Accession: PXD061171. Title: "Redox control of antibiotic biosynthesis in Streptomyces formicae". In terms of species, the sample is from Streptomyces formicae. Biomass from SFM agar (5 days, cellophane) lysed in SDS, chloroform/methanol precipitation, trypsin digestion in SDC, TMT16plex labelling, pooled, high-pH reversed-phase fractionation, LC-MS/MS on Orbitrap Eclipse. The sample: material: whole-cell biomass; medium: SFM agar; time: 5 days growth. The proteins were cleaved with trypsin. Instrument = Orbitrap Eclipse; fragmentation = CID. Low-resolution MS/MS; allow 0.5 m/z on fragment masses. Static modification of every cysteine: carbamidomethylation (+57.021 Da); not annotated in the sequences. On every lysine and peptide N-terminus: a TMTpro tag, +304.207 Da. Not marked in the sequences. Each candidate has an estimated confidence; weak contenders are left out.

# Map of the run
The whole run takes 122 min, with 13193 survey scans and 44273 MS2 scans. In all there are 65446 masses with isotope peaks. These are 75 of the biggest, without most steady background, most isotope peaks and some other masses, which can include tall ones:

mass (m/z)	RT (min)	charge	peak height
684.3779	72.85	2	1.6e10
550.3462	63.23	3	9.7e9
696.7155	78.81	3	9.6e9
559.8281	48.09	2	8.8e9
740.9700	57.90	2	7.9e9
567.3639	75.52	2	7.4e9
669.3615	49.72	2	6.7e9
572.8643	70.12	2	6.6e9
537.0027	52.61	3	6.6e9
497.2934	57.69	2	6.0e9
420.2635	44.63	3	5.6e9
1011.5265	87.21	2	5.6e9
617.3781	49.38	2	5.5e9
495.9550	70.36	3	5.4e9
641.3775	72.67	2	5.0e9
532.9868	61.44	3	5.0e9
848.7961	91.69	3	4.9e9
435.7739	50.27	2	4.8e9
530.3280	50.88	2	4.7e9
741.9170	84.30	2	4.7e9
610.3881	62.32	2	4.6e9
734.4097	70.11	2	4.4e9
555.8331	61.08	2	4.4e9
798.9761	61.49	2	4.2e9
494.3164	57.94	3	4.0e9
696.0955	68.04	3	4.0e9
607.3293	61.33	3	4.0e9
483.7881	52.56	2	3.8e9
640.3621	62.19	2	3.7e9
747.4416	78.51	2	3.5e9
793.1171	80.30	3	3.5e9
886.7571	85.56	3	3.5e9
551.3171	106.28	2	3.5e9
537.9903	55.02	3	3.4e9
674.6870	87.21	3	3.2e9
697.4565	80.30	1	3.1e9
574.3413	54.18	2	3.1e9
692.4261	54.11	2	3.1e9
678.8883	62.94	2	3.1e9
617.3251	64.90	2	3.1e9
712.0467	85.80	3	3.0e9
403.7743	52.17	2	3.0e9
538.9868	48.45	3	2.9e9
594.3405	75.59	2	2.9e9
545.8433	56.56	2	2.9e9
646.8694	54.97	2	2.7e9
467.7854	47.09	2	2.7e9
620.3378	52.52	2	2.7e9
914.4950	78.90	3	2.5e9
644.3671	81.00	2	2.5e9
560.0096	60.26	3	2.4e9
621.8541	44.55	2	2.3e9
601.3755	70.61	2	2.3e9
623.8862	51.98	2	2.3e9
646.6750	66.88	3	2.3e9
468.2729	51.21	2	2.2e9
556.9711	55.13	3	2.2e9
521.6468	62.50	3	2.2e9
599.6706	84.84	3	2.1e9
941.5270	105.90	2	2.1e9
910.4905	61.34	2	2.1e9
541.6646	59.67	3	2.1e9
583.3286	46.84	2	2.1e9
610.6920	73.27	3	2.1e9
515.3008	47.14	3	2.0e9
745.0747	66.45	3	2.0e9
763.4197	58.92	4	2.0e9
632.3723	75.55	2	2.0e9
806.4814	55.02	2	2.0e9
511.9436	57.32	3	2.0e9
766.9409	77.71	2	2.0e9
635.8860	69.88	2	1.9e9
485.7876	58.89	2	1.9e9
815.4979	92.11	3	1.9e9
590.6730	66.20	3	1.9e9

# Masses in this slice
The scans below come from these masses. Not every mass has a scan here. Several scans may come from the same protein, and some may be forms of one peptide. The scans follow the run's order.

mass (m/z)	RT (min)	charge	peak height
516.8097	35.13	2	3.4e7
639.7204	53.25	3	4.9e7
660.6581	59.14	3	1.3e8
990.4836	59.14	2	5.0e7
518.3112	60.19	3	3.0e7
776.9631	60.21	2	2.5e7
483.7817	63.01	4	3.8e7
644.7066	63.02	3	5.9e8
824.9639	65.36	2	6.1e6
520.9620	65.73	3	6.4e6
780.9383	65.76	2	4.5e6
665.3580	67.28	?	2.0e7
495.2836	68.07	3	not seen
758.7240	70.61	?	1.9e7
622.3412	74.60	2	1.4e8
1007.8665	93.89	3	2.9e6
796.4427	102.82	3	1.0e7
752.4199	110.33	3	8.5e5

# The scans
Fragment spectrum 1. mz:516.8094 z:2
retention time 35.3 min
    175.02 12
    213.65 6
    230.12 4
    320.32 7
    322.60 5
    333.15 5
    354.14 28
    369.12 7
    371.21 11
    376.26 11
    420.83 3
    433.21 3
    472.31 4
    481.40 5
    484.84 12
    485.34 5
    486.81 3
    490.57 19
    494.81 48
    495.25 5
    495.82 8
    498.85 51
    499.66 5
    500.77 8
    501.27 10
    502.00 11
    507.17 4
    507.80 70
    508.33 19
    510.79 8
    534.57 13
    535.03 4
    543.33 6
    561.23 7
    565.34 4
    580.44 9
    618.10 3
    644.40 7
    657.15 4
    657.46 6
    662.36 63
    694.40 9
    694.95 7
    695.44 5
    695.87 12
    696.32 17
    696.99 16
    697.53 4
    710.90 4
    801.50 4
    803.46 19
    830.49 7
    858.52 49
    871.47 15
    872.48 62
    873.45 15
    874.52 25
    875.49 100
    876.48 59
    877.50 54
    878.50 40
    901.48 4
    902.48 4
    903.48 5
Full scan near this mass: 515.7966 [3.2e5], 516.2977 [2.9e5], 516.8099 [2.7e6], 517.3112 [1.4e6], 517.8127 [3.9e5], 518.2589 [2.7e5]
Assignment: ANATPVR
Confidence: high
Protein: Glutamate--tRNA ligase (gltX, A0A291QH24)
Interpreted peaks: y1 175.02; y3-NH3 354.14; y3 371.21; b1 376.26; p-H2O²⁺ 507.80; b3 561.23; b4-H2O 644.40; y6 657.46; b4 662.36; a6 830.49; b6 858.52

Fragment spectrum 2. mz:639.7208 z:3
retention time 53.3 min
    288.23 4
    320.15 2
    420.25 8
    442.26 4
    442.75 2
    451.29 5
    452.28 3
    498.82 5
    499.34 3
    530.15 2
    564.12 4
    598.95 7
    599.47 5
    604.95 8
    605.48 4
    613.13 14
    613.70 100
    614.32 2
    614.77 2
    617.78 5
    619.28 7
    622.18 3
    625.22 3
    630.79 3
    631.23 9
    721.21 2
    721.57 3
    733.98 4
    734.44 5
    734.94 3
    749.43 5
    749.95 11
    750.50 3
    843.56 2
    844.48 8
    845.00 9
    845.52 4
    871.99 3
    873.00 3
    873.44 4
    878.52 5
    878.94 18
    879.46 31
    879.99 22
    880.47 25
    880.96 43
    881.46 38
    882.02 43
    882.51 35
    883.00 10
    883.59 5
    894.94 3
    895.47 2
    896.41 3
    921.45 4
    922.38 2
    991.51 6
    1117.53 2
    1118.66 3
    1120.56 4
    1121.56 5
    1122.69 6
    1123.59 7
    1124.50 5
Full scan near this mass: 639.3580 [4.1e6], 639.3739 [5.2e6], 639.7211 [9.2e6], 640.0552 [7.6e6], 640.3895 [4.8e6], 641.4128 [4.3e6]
Assignment: DATEAEIKK
Confidence: high
Protein: Chaperone protein DnaJ (dnaJ, A0A291QCA4)
Interpreted peaks: b1 420.25; y1 451.29; y5²⁺ 598.95; b8²⁺ 733.98; y8²⁺ 749.95; b6 921.45; b6 isotope 922.38

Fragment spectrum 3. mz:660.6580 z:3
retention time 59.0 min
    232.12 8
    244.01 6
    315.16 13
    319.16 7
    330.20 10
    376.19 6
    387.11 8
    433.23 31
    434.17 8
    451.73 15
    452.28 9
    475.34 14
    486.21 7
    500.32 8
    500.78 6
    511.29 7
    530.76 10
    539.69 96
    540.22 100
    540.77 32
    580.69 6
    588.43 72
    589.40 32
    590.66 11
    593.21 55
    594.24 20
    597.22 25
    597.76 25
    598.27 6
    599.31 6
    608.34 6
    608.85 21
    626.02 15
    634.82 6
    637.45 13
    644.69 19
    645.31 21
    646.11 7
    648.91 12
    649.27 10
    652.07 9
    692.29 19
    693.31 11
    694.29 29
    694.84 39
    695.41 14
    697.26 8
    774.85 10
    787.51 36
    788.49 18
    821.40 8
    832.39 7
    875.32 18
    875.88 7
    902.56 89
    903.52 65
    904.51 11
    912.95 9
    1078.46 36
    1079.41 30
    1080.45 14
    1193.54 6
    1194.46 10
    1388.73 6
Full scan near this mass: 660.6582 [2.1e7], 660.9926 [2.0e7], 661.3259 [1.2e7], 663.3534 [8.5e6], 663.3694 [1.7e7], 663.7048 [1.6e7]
Assignment: GLIAQDPCEVCGGSGR
Confidence: very high
Protein: Chaperone protein DnaJ (dnaJ, A0A291QCA4)
Interpreted peaks: y2 232.12; y3 319.16; b4²⁺ 330.20; y4 376.19; y5 433.23; y5 isotope 434.17; b6²⁺ 451.73; b2 475.34; b7²⁺ 500.32; y10-H2O²⁺ 530.76; y10²⁺ 540.22; b3 588.43; b3 isotope 589.40; y6 593.21; y6 isotope 594.24; y11²⁺ 597.22; b9²⁺ 645.31; y7 692.29; b10²⁺ 694.84; y13²⁺ 697.26; b11²⁺ 774.85; b5 787.51; b5 isotope 788.49; y8 821.40; b14²⁺ 875.32; b6 902.56; y10 1078.46; y10 isotope 1079.41; y11 1193.54

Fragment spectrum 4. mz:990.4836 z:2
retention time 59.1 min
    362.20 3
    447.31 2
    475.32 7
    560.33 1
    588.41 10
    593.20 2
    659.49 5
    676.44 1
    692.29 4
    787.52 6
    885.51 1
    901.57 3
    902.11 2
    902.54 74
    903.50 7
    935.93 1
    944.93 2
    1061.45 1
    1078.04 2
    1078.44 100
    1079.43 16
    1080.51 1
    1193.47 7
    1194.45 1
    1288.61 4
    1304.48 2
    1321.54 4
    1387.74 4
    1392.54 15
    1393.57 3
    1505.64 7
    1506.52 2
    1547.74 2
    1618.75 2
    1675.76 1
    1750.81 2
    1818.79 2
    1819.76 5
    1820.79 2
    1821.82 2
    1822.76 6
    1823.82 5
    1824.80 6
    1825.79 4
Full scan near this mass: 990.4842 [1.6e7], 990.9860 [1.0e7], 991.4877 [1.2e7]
Same neutral mass as scan 3, in a different charge state and at about the same time. Shared peaks include scan 3's b2, b3, b5, b6, y6, y7, y10 and y11.
Assignment: GLIAQDPCEVCGGSGR
Confidence: very high
Protein: Chaperone protein DnaJ (dnaJ, A0A291QCA4)
Interpreted peaks: b1 362.20; a2 447.31; b2 475.32; b3 588.41; y6 593.20; b4 659.49; y7 692.29; b5 787.52; b6-NH3 885.51; b6 902.54; b6 isotope 903.50; y10-NH3 1061.45; y10 1078.44; y10 isotope 1079.43; y11 1193.47; y11 isotope 1194.45; b9 1288.61; y12-NH3 1304.48; y12 1321.54; b10 1387.74; y13 1392.54; y13 isotope 1393.57; y14 1505.64; y14 isotope 1506.52; b11 1547.74; y15 1618.75

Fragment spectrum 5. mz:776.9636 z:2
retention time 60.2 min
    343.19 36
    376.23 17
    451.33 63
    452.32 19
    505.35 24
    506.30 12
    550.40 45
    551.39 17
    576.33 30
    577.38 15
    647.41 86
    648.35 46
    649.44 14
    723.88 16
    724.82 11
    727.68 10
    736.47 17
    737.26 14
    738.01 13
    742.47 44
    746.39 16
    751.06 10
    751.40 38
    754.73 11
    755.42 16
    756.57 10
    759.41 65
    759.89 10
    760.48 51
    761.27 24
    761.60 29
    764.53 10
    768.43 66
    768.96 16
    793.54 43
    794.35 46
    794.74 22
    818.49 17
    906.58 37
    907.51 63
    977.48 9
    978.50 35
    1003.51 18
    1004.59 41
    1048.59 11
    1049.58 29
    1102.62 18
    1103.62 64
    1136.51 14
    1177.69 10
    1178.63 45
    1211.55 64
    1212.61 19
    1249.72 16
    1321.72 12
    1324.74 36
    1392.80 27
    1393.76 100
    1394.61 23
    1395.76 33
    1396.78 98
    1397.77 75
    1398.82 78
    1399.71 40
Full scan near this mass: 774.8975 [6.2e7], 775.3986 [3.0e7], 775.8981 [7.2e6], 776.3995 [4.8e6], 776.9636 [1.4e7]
Assignment: AEAALGGEVK
Confidence: very high
Protein: Chaperone protein DnaJ (dnaJ, A0A291QCA4)
Interpreted peaks: b1 376.23; y1 451.33; y1 isotope 452.32; b2 505.35; y2 550.40; y2 isotope 551.39; b3 576.33; b3 isotope 577.38; b4 647.41; b4 isotope 648.35; y4 736.47; b5-H2O 742.47; y5 793.54; y6 906.58; y7 977.48; b8 1003.51; y8 1048.59; b9 1102.62; y9 1177.69

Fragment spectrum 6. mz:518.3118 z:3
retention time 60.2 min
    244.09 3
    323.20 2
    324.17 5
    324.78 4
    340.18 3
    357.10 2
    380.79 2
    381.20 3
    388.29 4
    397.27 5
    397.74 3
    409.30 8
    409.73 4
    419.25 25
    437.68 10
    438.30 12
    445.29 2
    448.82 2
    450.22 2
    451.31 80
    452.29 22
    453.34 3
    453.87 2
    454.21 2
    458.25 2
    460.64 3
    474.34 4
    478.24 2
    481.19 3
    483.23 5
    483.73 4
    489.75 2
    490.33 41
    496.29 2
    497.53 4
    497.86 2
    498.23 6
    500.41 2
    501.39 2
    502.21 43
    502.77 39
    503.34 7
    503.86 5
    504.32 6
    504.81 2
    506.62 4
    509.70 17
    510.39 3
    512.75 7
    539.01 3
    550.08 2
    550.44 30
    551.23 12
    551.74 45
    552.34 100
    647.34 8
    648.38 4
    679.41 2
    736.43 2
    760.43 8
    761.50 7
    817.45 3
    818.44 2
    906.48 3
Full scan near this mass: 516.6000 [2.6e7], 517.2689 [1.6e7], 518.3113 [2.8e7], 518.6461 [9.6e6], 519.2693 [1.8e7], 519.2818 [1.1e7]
The same neutral mass as scan 5, in a different charge state and at about the same time. Shared peaks include scan 5's b4, y1, y2, y4 and y6.
Assignment: AEAALGGEVK
Confidence: very high
Protein: Chaperone protein DnaJ (dnaJ, A0A291QCA4)
Interpreted peaks: y5²⁺ 397.27; b7²⁺ 437.68; y1 451.31; y1 isotope 452.29; b8²⁺ 502.21; y2 550.44; b9²⁺ 551.74; b4 647.34; b4 isotope 648.38; y3 679.41; y4 736.43; b5 760.43; b6 817.45; b6 isotope 818.44; y6 906.48

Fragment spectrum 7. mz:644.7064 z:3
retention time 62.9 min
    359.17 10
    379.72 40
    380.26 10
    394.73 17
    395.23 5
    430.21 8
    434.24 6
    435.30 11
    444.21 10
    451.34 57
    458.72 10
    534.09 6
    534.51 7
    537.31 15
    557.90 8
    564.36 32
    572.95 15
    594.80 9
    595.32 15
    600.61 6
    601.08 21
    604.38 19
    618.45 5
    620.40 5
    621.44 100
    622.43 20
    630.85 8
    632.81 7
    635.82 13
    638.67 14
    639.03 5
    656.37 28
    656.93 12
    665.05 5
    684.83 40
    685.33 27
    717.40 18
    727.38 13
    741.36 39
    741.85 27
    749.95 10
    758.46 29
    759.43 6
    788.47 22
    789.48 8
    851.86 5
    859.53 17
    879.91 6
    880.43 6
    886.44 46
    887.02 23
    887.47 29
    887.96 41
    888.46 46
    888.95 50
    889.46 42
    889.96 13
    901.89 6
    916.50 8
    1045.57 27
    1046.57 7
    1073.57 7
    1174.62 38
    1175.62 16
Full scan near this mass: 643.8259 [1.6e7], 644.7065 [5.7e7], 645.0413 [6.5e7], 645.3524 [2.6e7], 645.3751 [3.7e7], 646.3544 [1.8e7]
Assignment: EAVLAAGEEHGLK
Confidence: very high
Protein: Glutamate--tRNA ligase (gltX, A0A291QH24)
Interpreted peaks: y4²⁺ 379.72; b6²⁺ 430.21; y1 451.34; b7²⁺ 458.72; y7²⁺ 537.31; y2 564.36; y8²⁺ 572.95; b3 604.38; y3 621.44; y3 isotope 622.43; p-H2O³⁺ 638.67; y10²⁺ 665.05; b11²⁺ 684.83; b4 717.40; b12²⁺ 741.36; y12²⁺ 749.95; y4 758.46; y4 isotope 759.43; b5 788.47; b5 isotope 789.48; b6 859.53; y5 887.47; b7 916.50; b8 1045.57; b8 isotope 1046.57; y7 1073.57; b9 1174.62; b9 isotope 1175.62

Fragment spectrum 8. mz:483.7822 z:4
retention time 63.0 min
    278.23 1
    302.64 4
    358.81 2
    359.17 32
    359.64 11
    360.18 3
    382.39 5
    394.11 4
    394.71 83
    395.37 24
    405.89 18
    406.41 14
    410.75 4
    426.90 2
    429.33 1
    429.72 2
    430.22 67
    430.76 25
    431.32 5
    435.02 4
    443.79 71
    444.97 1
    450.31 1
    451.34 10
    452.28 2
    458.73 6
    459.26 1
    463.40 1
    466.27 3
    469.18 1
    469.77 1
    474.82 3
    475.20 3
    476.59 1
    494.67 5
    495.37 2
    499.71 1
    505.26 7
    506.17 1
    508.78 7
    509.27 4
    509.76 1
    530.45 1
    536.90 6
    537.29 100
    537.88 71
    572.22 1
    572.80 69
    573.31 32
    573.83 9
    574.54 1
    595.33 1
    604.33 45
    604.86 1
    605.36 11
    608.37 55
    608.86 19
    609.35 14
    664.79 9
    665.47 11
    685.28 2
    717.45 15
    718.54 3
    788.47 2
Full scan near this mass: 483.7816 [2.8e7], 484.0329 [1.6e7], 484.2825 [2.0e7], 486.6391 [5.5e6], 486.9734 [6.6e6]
Same neutral mass as scan 7, at another charge and at about the same time. The peaks in common include scan 7's b4, b5, b6²⁺, b7²⁺, y1, y7²⁺, y8²⁺ and y10²⁺.
Assignment: EAVLAAGEEHGLK
Confidence: very high
Protein: Glutamate--tRNA ligase (gltX, A0A291QH24)
Interpreted peaks: y9³⁺ 405.89; b6²⁺ 430.22; y10³⁺ 443.79; y1 451.34; y1 isotope 452.28; b7²⁺ 458.73; b2 505.26; b2 isotope 506.17; y6²⁺ 508.78; y7²⁺ 537.29; y8²⁺ 572.80; b3 604.33; y9²⁺ 608.37; y10²⁺ 664.79; b4 717.45; b4 isotope 718.54; b5 788.47

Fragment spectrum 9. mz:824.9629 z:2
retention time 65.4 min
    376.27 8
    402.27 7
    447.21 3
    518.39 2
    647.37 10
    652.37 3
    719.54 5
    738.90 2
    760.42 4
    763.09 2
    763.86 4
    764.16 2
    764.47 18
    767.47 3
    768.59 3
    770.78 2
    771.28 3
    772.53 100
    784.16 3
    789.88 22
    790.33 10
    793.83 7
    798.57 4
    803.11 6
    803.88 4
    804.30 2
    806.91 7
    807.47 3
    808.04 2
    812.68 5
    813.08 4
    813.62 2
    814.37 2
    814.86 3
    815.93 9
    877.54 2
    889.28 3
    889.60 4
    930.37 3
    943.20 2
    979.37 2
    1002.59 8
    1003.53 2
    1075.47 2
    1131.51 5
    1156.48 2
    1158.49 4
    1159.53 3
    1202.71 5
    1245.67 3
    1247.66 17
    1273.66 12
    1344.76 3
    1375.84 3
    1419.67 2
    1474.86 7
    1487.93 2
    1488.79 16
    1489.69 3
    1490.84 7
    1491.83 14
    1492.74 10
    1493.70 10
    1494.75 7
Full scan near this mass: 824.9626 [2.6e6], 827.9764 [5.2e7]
Assignment: AAAELGLTTDQVR
Confidence: very high
Protein: Uncharacterized protein (KY5_1761c, A0A291Q4Z7)
Interpreted peaks: b1 376.27; y3 402.27; b2 447.21; b3 518.39; b4 647.37; b5 760.42; y7-H2O 814.37; p-H2O²⁺ 815.93; y8 889.60; y9 1002.59; y9 isotope 1003.53; y11 1202.71; b10 1247.66; y12 1273.66; b11 1375.84; b12 1474.86

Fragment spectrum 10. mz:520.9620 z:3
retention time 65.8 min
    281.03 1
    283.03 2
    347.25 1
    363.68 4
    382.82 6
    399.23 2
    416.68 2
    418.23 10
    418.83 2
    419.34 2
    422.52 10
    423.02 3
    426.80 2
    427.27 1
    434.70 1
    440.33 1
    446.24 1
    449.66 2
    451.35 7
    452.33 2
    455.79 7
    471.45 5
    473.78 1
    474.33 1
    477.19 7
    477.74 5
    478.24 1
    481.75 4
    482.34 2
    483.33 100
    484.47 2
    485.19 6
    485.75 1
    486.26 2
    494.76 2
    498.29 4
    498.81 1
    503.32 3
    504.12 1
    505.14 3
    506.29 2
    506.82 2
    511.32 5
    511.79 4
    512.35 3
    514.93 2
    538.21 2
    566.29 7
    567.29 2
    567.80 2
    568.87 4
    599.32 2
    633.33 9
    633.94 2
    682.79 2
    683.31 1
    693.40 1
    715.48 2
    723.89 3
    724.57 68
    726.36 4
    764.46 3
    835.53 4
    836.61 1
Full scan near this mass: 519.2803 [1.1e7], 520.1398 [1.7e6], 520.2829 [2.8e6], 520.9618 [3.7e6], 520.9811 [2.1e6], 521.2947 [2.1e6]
Assignment: AVFAAACDK
Confidence: high
Protein: Probable M18 family aminopeptidase 2 (apeB, A0A291QBS8)
Interpreted peaks: y3²⁺ 363.68; b5²⁺ 382.82; y4²⁺ 399.23; b6²⁺ 418.23; y1 451.35; y1 isotope 452.33; b7²⁺ 498.29; y2 566.29; y2 isotope 567.29; y3 726.36; b5 764.46; b6 835.53; b6 isotope 836.61

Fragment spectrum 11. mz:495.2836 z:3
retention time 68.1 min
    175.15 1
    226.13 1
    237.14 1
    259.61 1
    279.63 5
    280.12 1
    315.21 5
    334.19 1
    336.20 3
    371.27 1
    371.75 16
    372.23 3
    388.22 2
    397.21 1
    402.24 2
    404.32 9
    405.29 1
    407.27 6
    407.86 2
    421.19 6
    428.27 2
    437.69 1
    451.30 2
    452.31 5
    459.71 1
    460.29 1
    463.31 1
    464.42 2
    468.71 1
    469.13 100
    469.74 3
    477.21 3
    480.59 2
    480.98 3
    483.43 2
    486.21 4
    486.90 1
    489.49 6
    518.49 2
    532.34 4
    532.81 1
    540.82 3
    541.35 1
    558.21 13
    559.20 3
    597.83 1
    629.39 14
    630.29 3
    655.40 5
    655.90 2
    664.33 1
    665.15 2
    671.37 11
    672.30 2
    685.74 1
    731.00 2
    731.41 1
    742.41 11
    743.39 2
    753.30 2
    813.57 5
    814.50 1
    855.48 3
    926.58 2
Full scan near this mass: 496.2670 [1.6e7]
Assignment: VPQLAIHMDR
Confidence: very high
Protein: Probable M18 family aminopeptidase 2 (apeB, A0A291QBS8)
Interpreted peaks: y4²⁺ 279.63; y5²⁺ 336.20; y6²⁺ 371.75; b1 404.32; b1 isotope 405.29; b5²⁺ 407.27; y3 421.19; y7²⁺ 428.27; y9²⁺ 540.82; y4 558.21; y4 isotope 559.20; b3 629.39; b3 isotope 630.29; b9²⁺ 655.40; y5 671.37; y5 isotope 672.30; y6 or b4 742.41; b5 813.57; b5 isotope 814.50; y7 855.48; b6 926.58

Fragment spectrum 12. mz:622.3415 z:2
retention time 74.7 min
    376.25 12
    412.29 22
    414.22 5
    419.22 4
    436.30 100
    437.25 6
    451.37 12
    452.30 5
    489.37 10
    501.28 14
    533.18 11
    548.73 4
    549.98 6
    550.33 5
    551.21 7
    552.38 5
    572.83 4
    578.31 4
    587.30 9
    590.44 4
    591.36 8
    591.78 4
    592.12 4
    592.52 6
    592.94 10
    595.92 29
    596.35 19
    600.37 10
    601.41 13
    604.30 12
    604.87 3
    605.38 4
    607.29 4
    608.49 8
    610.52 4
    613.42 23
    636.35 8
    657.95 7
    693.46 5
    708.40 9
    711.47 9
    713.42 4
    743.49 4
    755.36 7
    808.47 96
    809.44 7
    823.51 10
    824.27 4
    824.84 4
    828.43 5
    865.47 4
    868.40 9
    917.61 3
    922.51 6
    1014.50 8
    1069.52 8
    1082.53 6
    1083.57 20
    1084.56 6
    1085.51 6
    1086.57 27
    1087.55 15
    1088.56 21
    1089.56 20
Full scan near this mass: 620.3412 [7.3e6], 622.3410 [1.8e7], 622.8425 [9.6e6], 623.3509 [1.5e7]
Assignment: ALFGN(deam)GGFR
Confidence: very high
Protein: Chaperone protein DnaJ (dnaJ, A0A291QCA4)
Interpreted peaks: b1 376.25; y4-NH3 419.22; y4 436.30; y4 isotope 437.25; b2 489.37; y5 551.21; a3 608.49; p-H2O²⁺ 613.42; b3 636.35; b4 693.46; y7 755.36; b5 808.47; b5 isotope 809.44; b6 865.47; y8 868.40; b7 922.51; b8 1069.52

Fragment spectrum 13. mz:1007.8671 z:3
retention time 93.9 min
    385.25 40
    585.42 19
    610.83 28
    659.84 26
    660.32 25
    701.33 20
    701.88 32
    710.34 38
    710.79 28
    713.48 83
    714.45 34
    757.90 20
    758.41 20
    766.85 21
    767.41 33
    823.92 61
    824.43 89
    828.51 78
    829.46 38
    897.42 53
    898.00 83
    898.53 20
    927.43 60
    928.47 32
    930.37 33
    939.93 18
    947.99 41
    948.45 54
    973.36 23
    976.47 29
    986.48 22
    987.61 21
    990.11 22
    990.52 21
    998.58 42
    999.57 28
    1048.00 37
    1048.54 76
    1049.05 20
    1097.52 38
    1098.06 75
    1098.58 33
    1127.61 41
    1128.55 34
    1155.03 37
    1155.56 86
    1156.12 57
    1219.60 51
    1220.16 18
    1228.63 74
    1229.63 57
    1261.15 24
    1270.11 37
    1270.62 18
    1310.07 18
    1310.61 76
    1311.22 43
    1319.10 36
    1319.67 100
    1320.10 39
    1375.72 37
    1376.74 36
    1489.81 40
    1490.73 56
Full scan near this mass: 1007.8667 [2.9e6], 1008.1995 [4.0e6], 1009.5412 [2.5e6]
Assignment: RGQDIESEVTLNFTEAVDGATVPLR
Confidence: very high
Protein: Chaperone protein DnaJ (dnaJ, A0A291QCA4)
Interpreted peaks: y3 385.25; y5 585.42; b9²⁺ 659.84; b10²⁺ 710.34; y7 713.48; y7 isotope 714.45; b11²⁺ 766.85; b12²⁺ 824.43; y8 828.51; y8 isotope 829.46; b13²⁺ 897.42; y9 927.43; y9 isotope 928.47; b14²⁺ 948.45; b6-NH3 986.48; y10 998.58; y10 isotope 999.57; b16²⁺ 1048.00; b17²⁺ 1098.06; y11 1127.61; y11 isotope 1128.55; b18²⁺ 1155.56; b8 1219.60; y12 1228.63; y12 isotope 1229.63; b21²⁺ 1270.11; b22²⁺ 1319.10; y13 1375.72; y13 isotope 1376.74; y14 1489.81

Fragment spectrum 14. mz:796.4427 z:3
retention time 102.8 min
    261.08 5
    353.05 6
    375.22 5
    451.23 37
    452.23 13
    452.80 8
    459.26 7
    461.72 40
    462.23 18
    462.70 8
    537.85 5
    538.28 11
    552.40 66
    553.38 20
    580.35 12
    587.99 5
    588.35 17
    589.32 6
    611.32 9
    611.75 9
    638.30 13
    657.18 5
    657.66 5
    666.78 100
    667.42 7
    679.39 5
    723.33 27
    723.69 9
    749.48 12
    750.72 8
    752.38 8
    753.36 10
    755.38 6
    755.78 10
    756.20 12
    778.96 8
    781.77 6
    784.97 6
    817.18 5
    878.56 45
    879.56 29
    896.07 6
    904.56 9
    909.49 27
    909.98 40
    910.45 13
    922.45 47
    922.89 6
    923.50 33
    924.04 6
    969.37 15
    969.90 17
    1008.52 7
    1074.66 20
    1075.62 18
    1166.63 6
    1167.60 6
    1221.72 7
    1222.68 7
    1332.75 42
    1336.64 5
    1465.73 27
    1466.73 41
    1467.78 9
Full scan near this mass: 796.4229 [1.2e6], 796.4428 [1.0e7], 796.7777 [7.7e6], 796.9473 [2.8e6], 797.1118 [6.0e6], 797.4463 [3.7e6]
Assignment: LFLAEPVFDEPSWTK
Confidence: very high
Protein: Glutamate--tRNA ligase (gltX, A0A291QH24)
Interpreted peaks: y1 451.23; y1 isotope 452.23; y5²⁺ 461.72; b7²⁺ 538.28; y2 552.40; y2 isotope 553.38; b8²⁺ 611.32; y8²⁺ 657.66; b4 749.48; y10²⁺ 755.78; b11²⁺ 781.77; b5 878.56; b5 isotope 879.56; y5-H2O 904.56; b13-H2O²⁺ 909.49; y5 922.45; b14²⁺ 969.37; b7 1074.66; y7 1166.63; y7 isotope 1167.60; b8 1221.72; b8 isotope 1222.68; b9 1336.64; b10 1465.73

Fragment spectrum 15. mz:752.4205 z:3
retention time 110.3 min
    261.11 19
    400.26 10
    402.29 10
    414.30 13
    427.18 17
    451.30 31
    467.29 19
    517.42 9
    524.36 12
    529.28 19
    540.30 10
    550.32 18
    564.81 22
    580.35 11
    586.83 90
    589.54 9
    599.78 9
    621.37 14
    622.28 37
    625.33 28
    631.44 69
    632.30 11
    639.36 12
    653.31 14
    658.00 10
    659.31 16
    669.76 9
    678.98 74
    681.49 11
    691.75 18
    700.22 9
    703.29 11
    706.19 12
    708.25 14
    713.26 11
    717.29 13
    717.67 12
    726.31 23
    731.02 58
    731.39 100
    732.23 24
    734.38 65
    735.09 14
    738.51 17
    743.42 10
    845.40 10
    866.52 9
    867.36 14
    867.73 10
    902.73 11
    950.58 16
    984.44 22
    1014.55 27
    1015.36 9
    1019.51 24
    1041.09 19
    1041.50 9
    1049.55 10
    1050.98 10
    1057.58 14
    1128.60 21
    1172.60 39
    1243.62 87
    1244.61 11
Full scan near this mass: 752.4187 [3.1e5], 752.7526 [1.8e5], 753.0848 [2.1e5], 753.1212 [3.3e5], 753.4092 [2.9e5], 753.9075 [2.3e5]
Assignment: LVNPVDDALM(ox)EITHVLR
Confidence: very high
Protein: Glutamate--tRNA ligase (gltX, A0A291QH24)
Interpreted peaks: b2 517.42; y4 524.36; b8²⁺ or y9²⁺ 564.81; y10²⁺ 599.78; b9²⁺ 621.37; y5 625.33; b3 631.44; b3 isotope 632.30; y6 738.51; b13²⁺ 866.52; y7 867.36; b15²⁺ 984.44; y8 1014.55; y8 isotope 1015.36; b16²⁺ 1041.09; b7 1057.58; b8 1128.60

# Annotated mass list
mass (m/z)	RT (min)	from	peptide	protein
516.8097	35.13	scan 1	ANATPVR	gltX
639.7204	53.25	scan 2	DATEAEIKK	dnaJ
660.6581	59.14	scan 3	GLIAQDPCEVCGGSGR	dnaJ
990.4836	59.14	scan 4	GLIAQDPCEVCGGSGR	dnaJ
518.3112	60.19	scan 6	AEAALGGEVK	dnaJ
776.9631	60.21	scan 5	AEAALGGEVK	dnaJ
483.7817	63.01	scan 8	EAVLAAGEEHGLK	gltX
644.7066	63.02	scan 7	EAVLAAGEEHGLK	gltX
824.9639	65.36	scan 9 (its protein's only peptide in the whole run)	AAAELGLTTDQVR	Uncharacterized protein (A0A291Q4Z7) (rests on one peptide)
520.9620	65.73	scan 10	AVFAAACDK	apeB
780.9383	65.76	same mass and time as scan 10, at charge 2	AVFAAACDK	apeB
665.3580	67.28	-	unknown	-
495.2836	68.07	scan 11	VPQLAIHMDR	apeB
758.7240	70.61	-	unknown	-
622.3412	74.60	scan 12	ALFGN(deam)GGFR	dnaJ
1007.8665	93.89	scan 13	RGQDIESEVTLNFTEAVDGATVPLR	dnaJ
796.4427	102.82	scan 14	LFLAEPVFDEPSWTK	gltX
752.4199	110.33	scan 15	LVNPVDDALM(ox)EITHVLR	gltX

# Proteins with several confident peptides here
- Scans 1, 7, 8, 14 and 15: 4 peptides of Glutamate--tRNA ligase (gltX, A0A291QH24). These scans cover residues 2-8, 199-215, 390-404 and 434-446 of its 492 residues.
- Scans 2, 3, 4, 5, 6, 12 and 13: 5 peptides of Chaperone protein DnaJ (dnaJ, A0A291QCA4). These scans cover residues 20-28, 76-84, 146-170, 223-238 and 305-314 of its 397 residues.
- Scans 10 and 11: 2 peptides of Probable M18 family aminopeptidase 2 (apeB, A0A291QBS8). These scans cover residues 152-161 and 357-365 of its 432 residues.